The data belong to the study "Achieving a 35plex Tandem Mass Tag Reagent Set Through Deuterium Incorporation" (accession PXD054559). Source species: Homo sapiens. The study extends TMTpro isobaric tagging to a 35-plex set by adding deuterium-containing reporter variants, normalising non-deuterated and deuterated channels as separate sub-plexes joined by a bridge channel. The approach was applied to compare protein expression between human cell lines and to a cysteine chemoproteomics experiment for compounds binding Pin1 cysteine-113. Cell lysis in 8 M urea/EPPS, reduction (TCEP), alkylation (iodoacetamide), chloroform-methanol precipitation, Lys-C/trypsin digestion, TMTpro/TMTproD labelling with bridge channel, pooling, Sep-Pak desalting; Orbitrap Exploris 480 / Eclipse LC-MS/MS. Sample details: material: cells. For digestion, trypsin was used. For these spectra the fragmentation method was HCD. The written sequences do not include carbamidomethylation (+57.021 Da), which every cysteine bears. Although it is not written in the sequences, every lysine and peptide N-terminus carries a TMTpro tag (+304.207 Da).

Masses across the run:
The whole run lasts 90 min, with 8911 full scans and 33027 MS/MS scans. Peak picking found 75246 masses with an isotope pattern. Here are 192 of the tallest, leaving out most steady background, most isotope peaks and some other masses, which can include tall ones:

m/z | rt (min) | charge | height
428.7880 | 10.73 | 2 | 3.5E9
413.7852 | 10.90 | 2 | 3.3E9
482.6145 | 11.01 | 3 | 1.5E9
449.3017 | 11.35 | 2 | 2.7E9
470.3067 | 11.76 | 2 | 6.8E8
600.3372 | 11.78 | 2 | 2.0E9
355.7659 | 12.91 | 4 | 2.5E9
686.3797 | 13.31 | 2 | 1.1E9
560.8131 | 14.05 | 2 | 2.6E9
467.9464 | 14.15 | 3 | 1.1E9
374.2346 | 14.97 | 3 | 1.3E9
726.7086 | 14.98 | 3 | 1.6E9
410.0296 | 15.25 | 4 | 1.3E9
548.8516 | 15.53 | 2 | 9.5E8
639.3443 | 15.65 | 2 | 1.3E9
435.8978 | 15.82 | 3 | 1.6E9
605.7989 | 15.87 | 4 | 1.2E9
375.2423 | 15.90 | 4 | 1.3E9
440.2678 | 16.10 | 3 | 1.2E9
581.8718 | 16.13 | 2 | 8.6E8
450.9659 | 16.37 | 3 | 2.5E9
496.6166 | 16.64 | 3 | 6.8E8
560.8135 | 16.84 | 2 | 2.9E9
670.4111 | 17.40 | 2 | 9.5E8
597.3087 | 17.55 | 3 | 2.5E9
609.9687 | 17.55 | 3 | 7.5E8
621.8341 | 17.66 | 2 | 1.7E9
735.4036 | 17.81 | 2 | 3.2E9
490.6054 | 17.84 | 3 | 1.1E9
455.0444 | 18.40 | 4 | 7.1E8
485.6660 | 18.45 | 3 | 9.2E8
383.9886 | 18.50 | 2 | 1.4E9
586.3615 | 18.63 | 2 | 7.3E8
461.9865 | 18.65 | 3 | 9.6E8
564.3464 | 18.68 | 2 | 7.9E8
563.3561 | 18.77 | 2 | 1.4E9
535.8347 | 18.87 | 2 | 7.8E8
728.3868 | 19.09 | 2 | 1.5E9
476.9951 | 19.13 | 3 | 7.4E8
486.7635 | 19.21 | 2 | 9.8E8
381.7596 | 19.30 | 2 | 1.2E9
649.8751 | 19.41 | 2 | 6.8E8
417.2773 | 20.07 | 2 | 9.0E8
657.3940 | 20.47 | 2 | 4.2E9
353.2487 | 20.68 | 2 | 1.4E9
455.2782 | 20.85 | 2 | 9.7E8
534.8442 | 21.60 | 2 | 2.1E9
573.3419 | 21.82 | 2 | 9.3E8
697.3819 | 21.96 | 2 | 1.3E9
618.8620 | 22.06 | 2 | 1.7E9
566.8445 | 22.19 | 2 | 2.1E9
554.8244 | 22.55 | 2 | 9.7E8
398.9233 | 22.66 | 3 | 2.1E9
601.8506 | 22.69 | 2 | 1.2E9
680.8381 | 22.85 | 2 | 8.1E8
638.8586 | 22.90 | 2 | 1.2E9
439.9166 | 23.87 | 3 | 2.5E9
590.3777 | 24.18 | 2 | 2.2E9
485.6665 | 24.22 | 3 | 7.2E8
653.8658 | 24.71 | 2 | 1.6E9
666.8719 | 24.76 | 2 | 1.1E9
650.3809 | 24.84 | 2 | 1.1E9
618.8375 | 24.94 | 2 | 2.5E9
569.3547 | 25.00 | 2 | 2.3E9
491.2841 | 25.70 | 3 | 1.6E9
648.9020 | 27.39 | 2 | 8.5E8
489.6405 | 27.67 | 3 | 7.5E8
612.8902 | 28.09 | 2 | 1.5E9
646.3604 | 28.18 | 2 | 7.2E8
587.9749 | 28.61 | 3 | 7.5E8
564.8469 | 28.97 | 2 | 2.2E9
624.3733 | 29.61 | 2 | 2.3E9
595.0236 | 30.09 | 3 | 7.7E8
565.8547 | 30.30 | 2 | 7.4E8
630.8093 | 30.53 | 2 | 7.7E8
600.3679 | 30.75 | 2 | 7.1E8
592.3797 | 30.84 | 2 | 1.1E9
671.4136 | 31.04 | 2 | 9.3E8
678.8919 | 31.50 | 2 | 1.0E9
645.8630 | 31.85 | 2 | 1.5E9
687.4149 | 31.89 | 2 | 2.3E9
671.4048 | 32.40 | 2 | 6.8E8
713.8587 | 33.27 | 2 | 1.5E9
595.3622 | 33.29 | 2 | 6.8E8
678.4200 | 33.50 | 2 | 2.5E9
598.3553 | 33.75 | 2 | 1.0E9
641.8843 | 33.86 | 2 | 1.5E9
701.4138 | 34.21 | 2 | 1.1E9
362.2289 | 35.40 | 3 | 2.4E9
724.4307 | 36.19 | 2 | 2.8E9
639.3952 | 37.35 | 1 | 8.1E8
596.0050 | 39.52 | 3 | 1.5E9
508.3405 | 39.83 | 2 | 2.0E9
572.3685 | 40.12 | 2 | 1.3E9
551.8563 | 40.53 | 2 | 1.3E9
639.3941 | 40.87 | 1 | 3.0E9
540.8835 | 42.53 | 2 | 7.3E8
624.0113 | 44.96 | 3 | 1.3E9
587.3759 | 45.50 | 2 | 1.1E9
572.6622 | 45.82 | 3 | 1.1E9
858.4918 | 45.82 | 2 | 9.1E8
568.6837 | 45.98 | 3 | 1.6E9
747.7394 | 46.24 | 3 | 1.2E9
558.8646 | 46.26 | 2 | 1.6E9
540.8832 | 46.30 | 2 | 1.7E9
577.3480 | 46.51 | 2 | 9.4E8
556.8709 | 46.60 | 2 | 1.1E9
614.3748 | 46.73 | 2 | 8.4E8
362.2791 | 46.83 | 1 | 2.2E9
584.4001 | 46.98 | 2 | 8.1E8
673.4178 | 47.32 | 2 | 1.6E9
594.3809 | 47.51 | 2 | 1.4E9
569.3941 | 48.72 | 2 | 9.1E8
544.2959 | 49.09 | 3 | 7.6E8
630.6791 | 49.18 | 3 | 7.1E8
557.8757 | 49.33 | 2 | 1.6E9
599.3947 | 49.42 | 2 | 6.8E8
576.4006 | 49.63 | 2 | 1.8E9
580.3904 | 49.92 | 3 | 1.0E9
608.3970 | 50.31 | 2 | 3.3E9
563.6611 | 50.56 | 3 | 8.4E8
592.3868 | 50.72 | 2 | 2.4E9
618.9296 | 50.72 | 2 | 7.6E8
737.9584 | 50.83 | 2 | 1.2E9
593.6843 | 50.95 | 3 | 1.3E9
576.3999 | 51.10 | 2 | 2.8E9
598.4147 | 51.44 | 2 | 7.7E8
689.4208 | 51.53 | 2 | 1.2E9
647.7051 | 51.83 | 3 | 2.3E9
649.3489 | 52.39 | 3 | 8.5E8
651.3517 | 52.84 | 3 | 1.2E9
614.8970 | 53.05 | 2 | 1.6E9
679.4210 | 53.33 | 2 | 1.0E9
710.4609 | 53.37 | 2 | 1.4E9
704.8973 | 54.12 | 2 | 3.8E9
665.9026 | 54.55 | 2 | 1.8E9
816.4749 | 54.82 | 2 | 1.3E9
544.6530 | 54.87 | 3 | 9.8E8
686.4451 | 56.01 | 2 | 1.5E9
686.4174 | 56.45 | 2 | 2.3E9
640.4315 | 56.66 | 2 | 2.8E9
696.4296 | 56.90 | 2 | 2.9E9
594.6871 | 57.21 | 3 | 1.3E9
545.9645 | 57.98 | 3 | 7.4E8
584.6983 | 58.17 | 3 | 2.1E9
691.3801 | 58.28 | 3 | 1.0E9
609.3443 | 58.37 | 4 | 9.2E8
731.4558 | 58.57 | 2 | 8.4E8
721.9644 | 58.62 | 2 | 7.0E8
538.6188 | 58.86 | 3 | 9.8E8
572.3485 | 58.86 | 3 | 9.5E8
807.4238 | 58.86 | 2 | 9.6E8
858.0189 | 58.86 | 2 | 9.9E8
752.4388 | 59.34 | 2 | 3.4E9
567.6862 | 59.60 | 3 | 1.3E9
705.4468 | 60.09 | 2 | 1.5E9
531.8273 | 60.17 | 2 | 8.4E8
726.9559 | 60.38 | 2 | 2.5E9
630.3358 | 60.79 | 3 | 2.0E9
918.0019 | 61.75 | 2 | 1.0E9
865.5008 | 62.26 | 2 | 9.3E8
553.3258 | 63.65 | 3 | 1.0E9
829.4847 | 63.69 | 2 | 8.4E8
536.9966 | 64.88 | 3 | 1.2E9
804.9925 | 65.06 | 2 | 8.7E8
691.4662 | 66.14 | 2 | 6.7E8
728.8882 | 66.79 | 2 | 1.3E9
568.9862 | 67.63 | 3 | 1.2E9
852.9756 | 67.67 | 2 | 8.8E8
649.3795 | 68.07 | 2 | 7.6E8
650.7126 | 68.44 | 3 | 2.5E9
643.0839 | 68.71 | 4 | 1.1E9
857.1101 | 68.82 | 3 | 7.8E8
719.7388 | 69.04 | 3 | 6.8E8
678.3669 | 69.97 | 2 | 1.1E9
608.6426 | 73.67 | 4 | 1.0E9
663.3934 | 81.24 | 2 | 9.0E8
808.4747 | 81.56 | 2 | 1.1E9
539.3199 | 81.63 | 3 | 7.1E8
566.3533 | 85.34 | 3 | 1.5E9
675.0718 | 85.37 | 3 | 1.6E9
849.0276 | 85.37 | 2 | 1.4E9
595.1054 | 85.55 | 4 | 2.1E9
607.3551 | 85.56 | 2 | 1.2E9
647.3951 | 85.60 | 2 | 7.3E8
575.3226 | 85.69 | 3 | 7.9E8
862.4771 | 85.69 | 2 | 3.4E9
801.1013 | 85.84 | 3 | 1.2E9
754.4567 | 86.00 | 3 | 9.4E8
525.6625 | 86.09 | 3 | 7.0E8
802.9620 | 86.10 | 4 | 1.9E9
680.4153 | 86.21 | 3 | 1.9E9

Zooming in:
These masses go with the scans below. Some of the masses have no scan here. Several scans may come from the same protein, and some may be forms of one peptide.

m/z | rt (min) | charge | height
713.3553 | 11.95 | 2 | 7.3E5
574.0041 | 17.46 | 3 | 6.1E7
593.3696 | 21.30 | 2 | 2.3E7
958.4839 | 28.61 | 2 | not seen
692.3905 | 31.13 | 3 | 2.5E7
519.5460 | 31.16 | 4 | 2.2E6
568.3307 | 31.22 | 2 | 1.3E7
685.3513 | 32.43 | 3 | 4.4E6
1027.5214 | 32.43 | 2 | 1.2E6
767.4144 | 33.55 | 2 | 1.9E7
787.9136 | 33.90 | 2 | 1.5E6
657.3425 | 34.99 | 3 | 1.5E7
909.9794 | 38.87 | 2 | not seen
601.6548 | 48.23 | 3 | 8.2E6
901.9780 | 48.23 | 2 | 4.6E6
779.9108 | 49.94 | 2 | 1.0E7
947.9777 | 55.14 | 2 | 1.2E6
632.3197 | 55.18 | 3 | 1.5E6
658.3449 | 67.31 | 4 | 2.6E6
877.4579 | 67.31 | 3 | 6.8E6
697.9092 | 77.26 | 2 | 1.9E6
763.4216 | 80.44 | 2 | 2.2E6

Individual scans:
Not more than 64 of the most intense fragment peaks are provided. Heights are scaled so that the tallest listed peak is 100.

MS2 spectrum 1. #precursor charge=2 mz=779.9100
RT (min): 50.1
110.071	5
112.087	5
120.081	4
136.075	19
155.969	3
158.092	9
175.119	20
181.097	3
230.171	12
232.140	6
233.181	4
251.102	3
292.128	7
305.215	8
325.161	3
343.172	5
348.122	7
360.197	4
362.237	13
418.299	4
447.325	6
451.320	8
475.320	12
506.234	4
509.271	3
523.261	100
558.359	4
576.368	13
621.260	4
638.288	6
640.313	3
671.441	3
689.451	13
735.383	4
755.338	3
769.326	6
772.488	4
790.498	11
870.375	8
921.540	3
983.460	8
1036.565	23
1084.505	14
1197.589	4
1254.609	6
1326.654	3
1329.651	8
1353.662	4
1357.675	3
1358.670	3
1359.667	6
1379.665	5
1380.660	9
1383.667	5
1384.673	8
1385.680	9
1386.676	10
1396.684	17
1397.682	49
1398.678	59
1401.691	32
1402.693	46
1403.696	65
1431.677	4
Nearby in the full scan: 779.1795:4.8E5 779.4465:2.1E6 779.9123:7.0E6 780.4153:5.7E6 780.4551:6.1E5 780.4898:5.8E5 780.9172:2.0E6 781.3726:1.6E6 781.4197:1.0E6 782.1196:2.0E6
Peak assignments:
y4 523.26
b7 1036.57
y1 175.12
Y immonium 136.08
y9 1084.51
b4 689.45
b1 362.24
b3 576.37
b2 475.32
b5 790.50
y1-NH3 158.09
y8 983.46
y7 870.38
tag ion 305.22
internal YQ 292.13
internal TMD 348.12
y6 769.33
y5 638.29
y2 232.14
a2 447.33
R-NH3 immonium 112.09
y3-NH3 343.17
y5-NH3 621.26
y10 1197.59
b5-H2O 772.49
y3 360.20
y4-NH3 506.23
b3-H2O 558.36
b6 921.54
b4-H2O 671.44
Candidate sequences:
- GITLTMDYQGR 0.90

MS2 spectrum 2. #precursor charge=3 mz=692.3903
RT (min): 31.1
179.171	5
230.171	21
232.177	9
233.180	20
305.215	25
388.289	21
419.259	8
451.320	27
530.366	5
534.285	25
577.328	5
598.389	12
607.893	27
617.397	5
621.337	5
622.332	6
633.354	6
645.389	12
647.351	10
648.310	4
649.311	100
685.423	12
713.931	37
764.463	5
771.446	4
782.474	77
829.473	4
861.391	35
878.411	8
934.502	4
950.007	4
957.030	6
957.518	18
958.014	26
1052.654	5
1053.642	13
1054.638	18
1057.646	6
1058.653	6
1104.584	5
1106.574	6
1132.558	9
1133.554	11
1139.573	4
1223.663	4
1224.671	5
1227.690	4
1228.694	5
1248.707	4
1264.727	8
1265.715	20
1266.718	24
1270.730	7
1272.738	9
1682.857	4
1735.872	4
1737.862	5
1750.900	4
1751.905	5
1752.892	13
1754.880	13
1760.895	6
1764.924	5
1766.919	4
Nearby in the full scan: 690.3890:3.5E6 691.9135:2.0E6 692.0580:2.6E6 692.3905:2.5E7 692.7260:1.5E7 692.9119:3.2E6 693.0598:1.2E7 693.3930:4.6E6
Peak assignments:
b3 649.31
y4 782.47
y7++ 713.93
b5 861.39
y1 451.32
y5++ 607.89
tag ion 305.22
b2 534.29
internal PDK 645.39
y3 685.42
y2 598.39
b6++ 647.35
b1 419.26
y4-H2O 764.46
internal KPS 617.40
internal KP 530.37
y8++ 771.45
internal PDKPS 829.47
Candidate sequences:
- NDDPDKPSFK 0.99

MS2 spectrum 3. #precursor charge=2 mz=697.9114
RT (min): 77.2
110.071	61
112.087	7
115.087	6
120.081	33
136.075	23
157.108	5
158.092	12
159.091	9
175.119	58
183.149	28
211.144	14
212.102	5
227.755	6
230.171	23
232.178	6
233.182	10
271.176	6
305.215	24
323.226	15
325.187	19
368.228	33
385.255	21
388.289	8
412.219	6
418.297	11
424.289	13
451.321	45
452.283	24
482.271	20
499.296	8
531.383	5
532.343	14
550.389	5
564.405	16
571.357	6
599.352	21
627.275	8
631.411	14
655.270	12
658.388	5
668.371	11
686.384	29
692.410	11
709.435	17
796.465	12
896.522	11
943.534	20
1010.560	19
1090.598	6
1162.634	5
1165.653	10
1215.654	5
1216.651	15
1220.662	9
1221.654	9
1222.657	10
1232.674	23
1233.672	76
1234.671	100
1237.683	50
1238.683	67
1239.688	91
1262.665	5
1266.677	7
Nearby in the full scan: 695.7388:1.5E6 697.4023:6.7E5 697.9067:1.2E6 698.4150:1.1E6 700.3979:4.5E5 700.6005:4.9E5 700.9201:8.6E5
Peak assignments:
y1 175.12
F immonium 120.08
y3-NH3 368.23
b3 686.38
tag ion 305.22
b1 452.28
y3 385.26
b2 599.35
y8 943.53
y4-NH3 482.27
internal PLN 325.19
b6 1010.56
y6 709.44
a1 424.29
y7 796.47
y1-NH3 158.09
b5 896.52
b3-H2O 668.37
y6-NH3 692.41
y4 499.30
R-NH3 immonium 112.09
y2-NH3 271.18
b7-NH3 1090.60
internal SPLN 412.22
a2 571.36
y1-H2O 157.11
a3 658.39
Candidate sequences:
- FFSPLNPIR 0.99

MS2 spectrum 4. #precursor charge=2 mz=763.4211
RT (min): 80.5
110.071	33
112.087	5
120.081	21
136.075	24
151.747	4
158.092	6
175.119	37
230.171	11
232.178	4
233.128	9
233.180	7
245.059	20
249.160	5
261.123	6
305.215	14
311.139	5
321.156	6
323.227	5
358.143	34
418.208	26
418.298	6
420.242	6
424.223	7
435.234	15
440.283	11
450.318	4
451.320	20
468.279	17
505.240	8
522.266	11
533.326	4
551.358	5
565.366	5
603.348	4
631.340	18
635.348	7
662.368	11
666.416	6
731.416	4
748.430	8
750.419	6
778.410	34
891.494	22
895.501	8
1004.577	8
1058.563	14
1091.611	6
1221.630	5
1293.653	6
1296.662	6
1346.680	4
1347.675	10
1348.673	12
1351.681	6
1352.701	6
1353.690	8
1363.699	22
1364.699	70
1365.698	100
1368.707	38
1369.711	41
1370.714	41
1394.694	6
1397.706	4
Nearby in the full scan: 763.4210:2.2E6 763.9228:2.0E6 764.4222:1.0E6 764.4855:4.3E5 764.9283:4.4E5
Peak assignments:
y1 175.12
b3 778.41
y3-NH3 418.21
Y immonium 136.08
b4 891.49
F immonium 120.08
b2 631.34
b1 468.28
y3 435.23
y8 1058.56
tag ion 305.22
a1 440.28
y4 522.27
y7 895.50
y6 748.43
y4-NH3 505.24
b5 1004.58
y5 635.35
internal YFI 424.22
y1-NH3 158.09
y2-NH3 321.16
a3 750.42
b6 1091.61
R-NH3 immonium 112.09
y6-NH3 731.42
a2 603.35
Candidate sequences:
- YYFILSPYR 0.99

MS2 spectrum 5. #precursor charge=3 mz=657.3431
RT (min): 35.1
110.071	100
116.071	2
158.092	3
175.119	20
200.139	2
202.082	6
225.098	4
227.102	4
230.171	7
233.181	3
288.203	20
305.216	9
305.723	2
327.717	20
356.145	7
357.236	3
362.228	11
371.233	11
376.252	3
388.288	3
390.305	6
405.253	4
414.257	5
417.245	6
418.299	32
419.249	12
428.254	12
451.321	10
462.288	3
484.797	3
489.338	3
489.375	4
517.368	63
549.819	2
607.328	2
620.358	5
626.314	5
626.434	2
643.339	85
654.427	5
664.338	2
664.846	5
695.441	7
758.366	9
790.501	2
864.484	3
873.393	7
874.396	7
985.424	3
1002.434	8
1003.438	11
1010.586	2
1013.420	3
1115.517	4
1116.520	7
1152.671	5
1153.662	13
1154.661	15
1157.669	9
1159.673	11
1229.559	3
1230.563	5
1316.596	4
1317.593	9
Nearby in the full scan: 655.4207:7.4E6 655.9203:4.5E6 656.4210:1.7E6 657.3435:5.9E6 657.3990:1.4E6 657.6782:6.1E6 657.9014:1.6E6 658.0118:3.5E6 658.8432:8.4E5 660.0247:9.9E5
Peak assignments:
H immonium 110.07
y5 643.34
b2 517.37
b1 418.30
y1 175.12
y2 288.20
b3++ 327.72
b5-H2O++ 419.25
b5++ 428.25
b4++ 371.23
b4-H2O++ 362.23
tag ion 305.22
y6 758.37
y8 1002.43
internal PEE 356.15
y7 13C 874.40
y7 873.39
a1 390.31
internal SN 202.08
y3 417.25
b3 654.43
y5-NH3 626.31
a2 489.38
internal PE 227.10
y9 1115.52
y11 1316.60
internal HS 225.10
y1-NH3 158.09
y10 1229.56
y8-NH3 985.42
b6++ 484.80
b9++ 664.34
a3 626.43
Candidate sequences:
- LVHSNLEDDPEEIR 0.99

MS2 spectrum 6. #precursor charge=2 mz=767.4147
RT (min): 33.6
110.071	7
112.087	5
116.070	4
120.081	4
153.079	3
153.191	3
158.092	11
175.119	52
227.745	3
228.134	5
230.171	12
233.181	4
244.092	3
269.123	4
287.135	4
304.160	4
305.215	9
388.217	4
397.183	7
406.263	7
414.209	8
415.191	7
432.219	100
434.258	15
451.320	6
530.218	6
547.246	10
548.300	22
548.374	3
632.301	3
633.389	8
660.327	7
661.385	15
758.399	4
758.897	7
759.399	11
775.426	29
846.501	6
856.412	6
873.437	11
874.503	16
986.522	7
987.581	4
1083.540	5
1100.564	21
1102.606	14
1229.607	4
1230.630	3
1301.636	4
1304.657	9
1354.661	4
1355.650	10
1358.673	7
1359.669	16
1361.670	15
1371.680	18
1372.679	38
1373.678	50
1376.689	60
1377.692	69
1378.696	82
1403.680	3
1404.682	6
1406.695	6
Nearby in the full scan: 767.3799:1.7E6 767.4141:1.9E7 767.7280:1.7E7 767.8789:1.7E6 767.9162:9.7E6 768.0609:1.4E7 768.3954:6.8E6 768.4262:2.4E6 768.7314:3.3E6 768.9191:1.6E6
Peak assignments:
y3 432.22
y1 175.12
b4 775.43
b2 548.30
y9 1100.56
b5 874.50
b1 434.26
b3 661.39
b7 1102.61
y1-NH3 158.09
y6 759.40
y7 873.44
y4 547.25
tag ion 305.22
y3-H2O 414.21
a3 633.39
y8 986.52
y5 660.33
y3-NH3 415.19
a1 406.26
prec-NH3++ 758.90
y7-NH3 856.41
y4-NH3 530.22
a5 846.50
y9-NH3 1083.54
R-NH3 immonium 112.09
internal NI 228.13
b6 987.58
y2-NH3 287.14
prec-H2O++ 758.40
y2 304.16
internal DQ 244.09
Candidate sequences:
- ENINVLDQER 0.99

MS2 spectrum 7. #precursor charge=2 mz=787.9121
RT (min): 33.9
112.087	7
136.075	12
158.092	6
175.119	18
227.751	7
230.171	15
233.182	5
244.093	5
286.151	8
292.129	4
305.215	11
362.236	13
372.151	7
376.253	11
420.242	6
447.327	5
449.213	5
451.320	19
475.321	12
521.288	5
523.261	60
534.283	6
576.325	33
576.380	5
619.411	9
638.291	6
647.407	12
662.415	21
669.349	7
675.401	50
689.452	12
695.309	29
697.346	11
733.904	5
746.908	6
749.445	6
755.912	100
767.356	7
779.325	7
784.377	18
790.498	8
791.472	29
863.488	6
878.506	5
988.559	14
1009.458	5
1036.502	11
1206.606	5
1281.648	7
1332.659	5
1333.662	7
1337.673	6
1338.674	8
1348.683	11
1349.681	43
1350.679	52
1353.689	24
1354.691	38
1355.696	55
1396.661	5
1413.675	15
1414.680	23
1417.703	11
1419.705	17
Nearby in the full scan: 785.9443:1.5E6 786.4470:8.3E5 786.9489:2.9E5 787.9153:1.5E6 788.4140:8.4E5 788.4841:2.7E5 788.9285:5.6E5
Against scan 1, this peptide measures about 16.00 Da heavier. Shared peaks include scan 1's b1, b2, b4, b5, y1, y4 and y5.
Peak assignments:
prec-CH4SO++ 755.91
y4 523.26
y1 175.12
b7-CH4SO 988.56
b1 362.24
b2 475.32
b4 689.45
Y immonium 136.08
tag ion 305.22
y9-CH4SO 1036.50
b5 790.50
R-NH3 immonium 112.09
y5 638.29
y1-NH3 158.09
a2 447.33
Candidate sequences:
- GITLTM(+15.99)DYQGR 0.98

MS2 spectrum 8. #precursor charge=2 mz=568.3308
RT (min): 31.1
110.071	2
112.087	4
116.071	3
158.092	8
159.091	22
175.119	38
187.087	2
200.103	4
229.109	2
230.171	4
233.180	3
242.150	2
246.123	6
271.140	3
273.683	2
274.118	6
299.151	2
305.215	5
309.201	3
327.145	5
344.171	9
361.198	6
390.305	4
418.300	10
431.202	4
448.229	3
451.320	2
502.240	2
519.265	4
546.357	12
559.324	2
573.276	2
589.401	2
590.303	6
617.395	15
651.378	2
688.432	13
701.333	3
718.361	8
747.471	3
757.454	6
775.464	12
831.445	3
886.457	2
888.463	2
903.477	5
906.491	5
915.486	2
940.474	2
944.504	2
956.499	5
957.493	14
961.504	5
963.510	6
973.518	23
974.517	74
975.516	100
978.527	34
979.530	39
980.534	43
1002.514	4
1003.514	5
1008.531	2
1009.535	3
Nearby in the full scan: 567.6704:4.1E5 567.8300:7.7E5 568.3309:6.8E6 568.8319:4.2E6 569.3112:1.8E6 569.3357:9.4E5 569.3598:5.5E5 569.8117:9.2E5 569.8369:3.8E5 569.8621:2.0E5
Peak assignments:
y1 175.12
W immonium 159.09
b3 617.40
b4 688.43
b5 775.46
b2 546.36
b1 418.30
y2-NH3 344.17
y1-NH3 158.09
y6 718.36
b5-H2O 757.45
y2 361.20
y5 590.30
tag ion 305.22
a1 390.31
R-NH3 immonium 112.09
y3-NH3 431.20
y4 519.27
internal QAA 271.14
y6-NH3 701.33
y3 448.23
a5 747.47
prec-H2O++ 559.32
y4-NH3 502.24
a3 589.40
y5-NH3 573.28
b6-NH3 944.50
Candidate sequences:
- LQAASWR 0.99

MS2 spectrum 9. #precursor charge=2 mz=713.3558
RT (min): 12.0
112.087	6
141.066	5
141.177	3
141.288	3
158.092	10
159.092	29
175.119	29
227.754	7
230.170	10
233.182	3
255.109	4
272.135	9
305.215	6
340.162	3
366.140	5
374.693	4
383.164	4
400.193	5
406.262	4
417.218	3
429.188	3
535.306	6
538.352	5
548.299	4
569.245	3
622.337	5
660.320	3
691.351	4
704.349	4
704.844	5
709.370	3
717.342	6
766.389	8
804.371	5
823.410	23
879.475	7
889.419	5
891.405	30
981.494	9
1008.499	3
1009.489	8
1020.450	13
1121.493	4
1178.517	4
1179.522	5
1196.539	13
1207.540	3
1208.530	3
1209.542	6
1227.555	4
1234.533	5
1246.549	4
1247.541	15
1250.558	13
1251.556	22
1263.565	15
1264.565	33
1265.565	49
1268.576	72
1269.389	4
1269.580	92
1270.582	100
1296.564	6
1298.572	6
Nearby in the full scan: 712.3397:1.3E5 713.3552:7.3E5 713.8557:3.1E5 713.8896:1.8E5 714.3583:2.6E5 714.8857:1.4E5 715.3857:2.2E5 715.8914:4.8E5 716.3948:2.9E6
Peak assignments:
y8 891.41
y1 175.12
W immonium 159.09
b6 823.41
y9 1020.45
y1-NH3 158.09
y2-NH3 272.14
a7 981.49
b7 1009.49
b5 766.39
R-NH3 immonium 112.09
tag ion 305.22
b2 535.31
y6 717.34
prec-NH3++ 704.84
y3-NH3 400.19
b3 622.34
y7 804.37
prec-H2O++ 704.35
b1 406.26
b4-H2O 691.35
b4 709.37
y5 660.32
y3 417.22
internal WQN 429.19
Candidate sequences:
- TESSGGWQNR 0.99

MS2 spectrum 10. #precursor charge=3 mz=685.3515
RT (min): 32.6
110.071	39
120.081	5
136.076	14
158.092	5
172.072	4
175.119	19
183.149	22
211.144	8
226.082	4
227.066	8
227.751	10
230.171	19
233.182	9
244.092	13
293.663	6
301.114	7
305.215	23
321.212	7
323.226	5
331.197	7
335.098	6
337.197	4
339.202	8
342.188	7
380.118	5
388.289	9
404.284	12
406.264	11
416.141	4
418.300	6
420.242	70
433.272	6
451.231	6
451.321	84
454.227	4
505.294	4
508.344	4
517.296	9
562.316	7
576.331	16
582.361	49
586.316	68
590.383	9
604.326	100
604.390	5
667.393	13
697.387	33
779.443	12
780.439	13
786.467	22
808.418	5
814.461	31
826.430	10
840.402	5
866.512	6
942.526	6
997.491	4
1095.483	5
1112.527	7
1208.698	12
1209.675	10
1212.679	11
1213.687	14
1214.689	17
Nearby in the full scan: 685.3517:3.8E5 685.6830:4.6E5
Peak assignments:
b3 604.33
y1 451.32
b1 420.24
b3-H2O 586.32
y2 582.36
y3 697.39
b5 814.46
tag ion 305.22
internal PI-CO 183.15
a5 786.47
a3 576.33
internal QD 244.09
y4 826.43
b2 517.30
internal PIQ 339.20
internal PI 211.14
internal QDG 301.11
y7 1112.53
b6 942.53
y4-H2O 808.42
y7-NH3 1095.48
internal GN 172.07
y6 997.49
internal DGNE 416.14
internal PIQD 454.23
Candidate sequences:
- DPSPIQDGNEDMK 0.99

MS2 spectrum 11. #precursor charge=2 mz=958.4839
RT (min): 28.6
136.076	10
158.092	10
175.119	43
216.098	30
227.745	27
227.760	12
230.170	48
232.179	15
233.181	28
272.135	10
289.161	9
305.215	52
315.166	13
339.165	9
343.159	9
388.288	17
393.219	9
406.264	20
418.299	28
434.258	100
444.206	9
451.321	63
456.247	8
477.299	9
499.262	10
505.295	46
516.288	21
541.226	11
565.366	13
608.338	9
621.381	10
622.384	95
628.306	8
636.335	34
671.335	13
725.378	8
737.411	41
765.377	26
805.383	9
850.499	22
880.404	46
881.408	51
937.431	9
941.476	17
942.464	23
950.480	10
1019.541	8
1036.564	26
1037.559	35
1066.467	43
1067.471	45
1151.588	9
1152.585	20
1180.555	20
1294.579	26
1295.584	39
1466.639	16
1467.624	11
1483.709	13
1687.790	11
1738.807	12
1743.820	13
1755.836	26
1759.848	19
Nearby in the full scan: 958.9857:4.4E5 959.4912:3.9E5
Peak assignments:
b1 434.26
y3 622.38
y1 451.32
tag ion 305.22
b5 13C 881.41
b2 505.30
b5 880.40
b7 13C 1067.47
b7 1066.47
y4 737.41
b9 13C 1295.58
b3 636.34
b9 1294.58
b4 765.38
y7 1036.56
y5 850.50
a1 406.26
y2 565.37
b6 937.43
y8 1151.59
a2 477.30
a3 608.34
y7-NH3 1019.54
Candidate sequences:
- EAMEDGEIDGNK 0.99

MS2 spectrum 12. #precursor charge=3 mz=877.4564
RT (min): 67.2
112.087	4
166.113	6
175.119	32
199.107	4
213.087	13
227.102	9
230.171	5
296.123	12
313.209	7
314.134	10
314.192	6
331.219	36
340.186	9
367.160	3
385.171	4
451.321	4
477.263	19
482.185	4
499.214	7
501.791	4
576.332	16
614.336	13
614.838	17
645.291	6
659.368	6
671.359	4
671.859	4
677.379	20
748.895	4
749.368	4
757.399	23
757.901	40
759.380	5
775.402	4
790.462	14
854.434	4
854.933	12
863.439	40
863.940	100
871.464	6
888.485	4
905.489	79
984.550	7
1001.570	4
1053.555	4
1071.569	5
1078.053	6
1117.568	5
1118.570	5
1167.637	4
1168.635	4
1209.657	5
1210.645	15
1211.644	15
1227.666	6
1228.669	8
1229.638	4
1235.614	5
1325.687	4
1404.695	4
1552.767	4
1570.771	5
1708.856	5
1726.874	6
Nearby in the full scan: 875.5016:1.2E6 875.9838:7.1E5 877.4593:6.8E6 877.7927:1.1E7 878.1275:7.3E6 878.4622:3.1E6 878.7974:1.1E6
Peak assignments:
b6 905.49
y15++ 863.44
y13++ 13C 757.90
y2 331.22
y1 175.12
y13++ 757.40
b4 677.38
b2 477.26
y10++ 13C 614.84
b3 576.33
y10-NH3 13C 1211.64
y10-NH3 1210.65
b5 790.46
y10++ 614.34
internal DP 213.09
internal PDT-H2O 296.12
y15-NH3++ 854.93
internal PDT 314.13
internal PE 227.10
internal PEL 340.19
y10 13C 1228.67
y2-H2O 313.21
internal PDTAN 499.21
y2++ 166.11
b4-H2O 659.37
y5-NH3 645.29
y10 1227.67
y2-NH3 314.19
b8 13C 1118.57
b8 1117.57
y10-H2O 1209.66
y15-NH3 1708.86
y7 888.49
y13-NH3++ 748.90
R-NH3 immonium 112.09
y11++ 13C 671.86
internal PDTA 385.17
y11++ 671.36
y6 775.40
y15-H2O++ 854.43
internal PE-CO 199.11
y8 1001.57
Candidate sequences:
- GDVTLDPDTANPELILSEDRR 0.99

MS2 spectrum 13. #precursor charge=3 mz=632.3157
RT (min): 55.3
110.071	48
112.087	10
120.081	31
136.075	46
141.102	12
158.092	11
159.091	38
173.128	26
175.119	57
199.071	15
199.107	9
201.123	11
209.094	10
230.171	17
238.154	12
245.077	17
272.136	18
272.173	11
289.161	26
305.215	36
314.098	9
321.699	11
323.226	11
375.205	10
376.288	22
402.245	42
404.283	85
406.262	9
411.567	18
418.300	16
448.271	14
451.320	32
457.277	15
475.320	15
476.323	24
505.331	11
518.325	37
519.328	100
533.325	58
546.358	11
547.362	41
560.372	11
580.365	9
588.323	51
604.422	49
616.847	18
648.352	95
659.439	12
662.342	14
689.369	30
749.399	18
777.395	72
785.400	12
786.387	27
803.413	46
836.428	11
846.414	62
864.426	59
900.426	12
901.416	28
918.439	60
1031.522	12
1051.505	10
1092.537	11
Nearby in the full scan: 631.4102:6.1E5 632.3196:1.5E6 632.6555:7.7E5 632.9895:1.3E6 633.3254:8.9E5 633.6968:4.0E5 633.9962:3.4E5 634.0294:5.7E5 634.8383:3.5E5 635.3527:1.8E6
Peak assignments:
b3 648.35
b1 404.28
b4 777.40
b5-H2O 846.41
y7 918.44
b5 864.43
b2 533.33
y1 175.12
y4 588.32
y6 803.41
y3 402.25
W immonium 159.09
tag ion 305.22
y5 689.37
y7-NH3 901.42
y6-NH3 786.39
internal SL-CO 173.13
y2 289.16
a1 376.29
y2-NH3 272.14
a4 749.40
internal ED 245.08
y6-H2O 785.40
y8 1031.52
y7-H2O 900.43
a5 836.43
b7 1092.54
internal SL 201.12
y1-NH3 158.09
a2 505.33
R-NH3 immonium 112.09
Candidate sequences:
- VEDESLDNTWLNR 0.90

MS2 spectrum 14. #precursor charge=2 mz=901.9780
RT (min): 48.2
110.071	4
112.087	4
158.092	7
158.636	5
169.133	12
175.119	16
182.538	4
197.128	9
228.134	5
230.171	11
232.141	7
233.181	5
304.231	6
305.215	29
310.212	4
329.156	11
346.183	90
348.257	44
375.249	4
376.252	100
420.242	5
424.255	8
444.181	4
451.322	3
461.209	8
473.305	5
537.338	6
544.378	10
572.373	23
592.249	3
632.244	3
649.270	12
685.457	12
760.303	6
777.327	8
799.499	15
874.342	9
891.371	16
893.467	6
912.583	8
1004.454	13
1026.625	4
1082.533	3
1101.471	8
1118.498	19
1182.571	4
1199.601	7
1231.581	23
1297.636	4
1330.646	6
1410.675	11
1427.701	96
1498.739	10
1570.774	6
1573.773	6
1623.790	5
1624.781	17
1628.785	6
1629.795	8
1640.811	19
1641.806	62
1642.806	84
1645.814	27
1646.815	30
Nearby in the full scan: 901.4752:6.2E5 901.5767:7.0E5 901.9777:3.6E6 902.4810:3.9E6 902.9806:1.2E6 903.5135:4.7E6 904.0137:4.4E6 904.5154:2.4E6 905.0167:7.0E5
Peak assignments:
b1 376.25
y13 1427.70
y3 346.18
a1 348.26
tag ion 305.22
b3 572.37
y11 1231.58
y10 1118.50
y1 175.12
y8 891.37
b5 799.50
y9 1004.45
y6 649.27
b4 685.46
internal PV-CO 169.13
y13-NH3 1410.68
y3-NH3 329.16
a3 544.38
y8-NH3 874.34
internal PV 197.13
y10-NH3 1101.47
internal PVLN 424.26
b6 912.58
y4 461.21
y7 777.33
y1-NH3 158.09
y2 232.14
prec-NH3++ 893.47
internal PVLNL 537.34
y7-NH3 760.30
y12 1330.65
b2 473.31
internal LN 228.13
b7 1026.63
R-NH3 immonium 112.09
y4-NH3 444.18
internal PVL 310.21
y6-NH3 632.24
y5 592.25
Candidate sequences:
- APVLNLNQGMDNGR 0.99

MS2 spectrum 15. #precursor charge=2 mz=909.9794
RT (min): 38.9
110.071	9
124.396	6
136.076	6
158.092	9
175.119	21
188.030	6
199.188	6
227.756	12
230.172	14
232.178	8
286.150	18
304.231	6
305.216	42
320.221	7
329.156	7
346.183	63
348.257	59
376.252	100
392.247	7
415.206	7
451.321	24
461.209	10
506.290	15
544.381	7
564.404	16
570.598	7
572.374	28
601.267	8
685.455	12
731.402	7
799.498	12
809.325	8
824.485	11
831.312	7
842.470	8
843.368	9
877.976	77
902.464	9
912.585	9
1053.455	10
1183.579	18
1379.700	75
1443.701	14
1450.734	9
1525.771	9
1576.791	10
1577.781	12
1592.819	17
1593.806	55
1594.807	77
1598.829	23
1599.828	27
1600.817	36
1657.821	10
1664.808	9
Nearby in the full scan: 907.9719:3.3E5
Compared with scan 14, the neutral mass is about 16.00 Da heavier. The peaks in common include scan 14's b1, b3, b4, b5, b6, y1, y3 and y4. Moved by the same mass: that scan's y13 to 1443.70.
Peak assignments:
b1 376.25
prec-CH4SO++ 877.98
y13-CH4SO 1379.70
y3 346.18
a1 348.26
tag ion 305.22
b3 572.37
y1 175.12
y11-CH4SO 1183.58
y13 1443.70
b5 799.50
b4 685.46
y4 461.21
y1-NH3 158.09
y8-CH4SO 843.37
b6 912.59
y6-CH4SO 601.27
y3-NH3 329.16
a3 544.38
Candidate sequences:
- APVLNLNQGM(+15.99)DNGR 0.99

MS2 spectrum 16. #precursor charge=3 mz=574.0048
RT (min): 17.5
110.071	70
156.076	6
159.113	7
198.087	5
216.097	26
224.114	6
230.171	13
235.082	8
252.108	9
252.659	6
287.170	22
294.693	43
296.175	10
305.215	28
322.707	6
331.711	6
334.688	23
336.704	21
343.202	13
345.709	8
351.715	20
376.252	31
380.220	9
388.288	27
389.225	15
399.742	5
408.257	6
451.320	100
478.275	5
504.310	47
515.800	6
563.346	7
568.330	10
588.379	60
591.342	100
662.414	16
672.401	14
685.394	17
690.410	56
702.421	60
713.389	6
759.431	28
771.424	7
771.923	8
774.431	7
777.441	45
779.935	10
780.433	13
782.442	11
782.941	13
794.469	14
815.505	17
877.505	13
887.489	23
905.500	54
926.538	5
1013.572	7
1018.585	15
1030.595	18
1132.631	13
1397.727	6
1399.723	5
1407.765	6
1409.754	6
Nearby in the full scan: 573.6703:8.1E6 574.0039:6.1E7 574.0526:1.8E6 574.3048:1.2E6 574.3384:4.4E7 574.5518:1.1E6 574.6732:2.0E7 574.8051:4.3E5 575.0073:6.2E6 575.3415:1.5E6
Peak assignments:
b3 591.34
y1 451.32
H immonium 110.07
y3 702.42
y2 588.38
b4 690.41
b6 905.50
b2 504.31
b5 777.44
y2++ 294.69
b1 376.25
b5-H2O 759.43
tag ion 305.22
internal QS 216.10
b6-H2O 887.49
y3++ 351.72
y6 1030.60
y4 815.51
y3-NH3 685.39
a4 662.41
b7 1018.59
b4-H2O 672.40
b8 1132.63
y3-NH3++ 343.20
a6 877.51
prec-NH3+++ 568.33
internal NH 252.11
a3 563.35
y6-NH3 1013.57
y4++ 408.26
internal NH-CO 224.11
y6++ 515.80
y5-NH3 926.54
internal QS-H2O 198.09
y4-NH3++ 399.74
Candidate sequences:
- AQSVSQINHK 0.99

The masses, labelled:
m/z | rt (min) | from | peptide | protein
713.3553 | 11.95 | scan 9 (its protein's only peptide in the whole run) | TESSGGWQNR | MRC2 (rests on one peptide)
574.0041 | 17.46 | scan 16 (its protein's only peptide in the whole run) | AQSVSQINHK | GOPC (rests on one peptide)
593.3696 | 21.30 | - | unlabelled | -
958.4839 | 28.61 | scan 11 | EAMEDGEIDGNK | NCL
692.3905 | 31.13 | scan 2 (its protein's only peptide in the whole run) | NDDPDKPSFK | DTWD1 (rests on one peptide)
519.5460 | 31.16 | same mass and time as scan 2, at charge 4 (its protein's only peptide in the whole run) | NDDPDKPSFK | DTWD1 (rests on one peptide)
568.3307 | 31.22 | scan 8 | LQAASWR | STBD1
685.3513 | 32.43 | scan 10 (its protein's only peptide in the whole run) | DPSPIQDGNEDMK | CAMK4 (rests on one peptide)
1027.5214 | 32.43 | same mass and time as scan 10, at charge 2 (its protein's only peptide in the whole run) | DPSPIQDGNEDMK | CAMK4 (rests on one peptide)
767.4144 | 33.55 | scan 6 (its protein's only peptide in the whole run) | ENINVLDQER | ANKRD52 (rests on one peptide)
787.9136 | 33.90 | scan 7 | GITLTM(+15.99)DYQGR | HNRNPH3
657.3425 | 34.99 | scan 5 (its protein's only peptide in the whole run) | LVHSNLEDDPEEIR | IFT22 (rests on one peptide)
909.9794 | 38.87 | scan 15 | APVLNLNQGM(+15.99)DNGR | STBD1
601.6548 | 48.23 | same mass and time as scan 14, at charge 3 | APVLNLNQGMDNGR | STBD1
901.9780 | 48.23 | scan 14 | APVLNLNQGMDNGR | STBD1
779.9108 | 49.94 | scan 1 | GITLTMDYQGR | HNRNPH3
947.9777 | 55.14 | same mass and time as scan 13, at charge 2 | VEDESLDNTWLNR | STAG1
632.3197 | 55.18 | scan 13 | VEDESLDNTWLNR | STAG1
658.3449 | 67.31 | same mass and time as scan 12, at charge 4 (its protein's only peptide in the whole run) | GDVTLDPDTANPELILSEDRR | TRIM11 (rests on one peptide)
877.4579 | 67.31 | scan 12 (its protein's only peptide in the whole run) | GDVTLDPDTANPELILSEDRR | TRIM11 (rests on one peptide)
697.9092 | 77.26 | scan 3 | FFSPLNPIR | HNRNPH3
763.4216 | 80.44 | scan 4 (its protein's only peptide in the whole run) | YYFILSPYR | URGCP (rests on one peptide)

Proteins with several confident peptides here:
- Scans 1, 3 and 7: 2 peptides of Heterogeneous nuclear ribonucleoprotein H3 (HNRNPH3, P31942). These scans cover residues 45-55 and 214-222 of its 346 residues.
- Scans 8, 14 and 15: 2 peptides of Starch-binding domain-containing protein 1 (STBD1, O95210). These scans cover residues 93-99 and 223-236 of its 358 residues.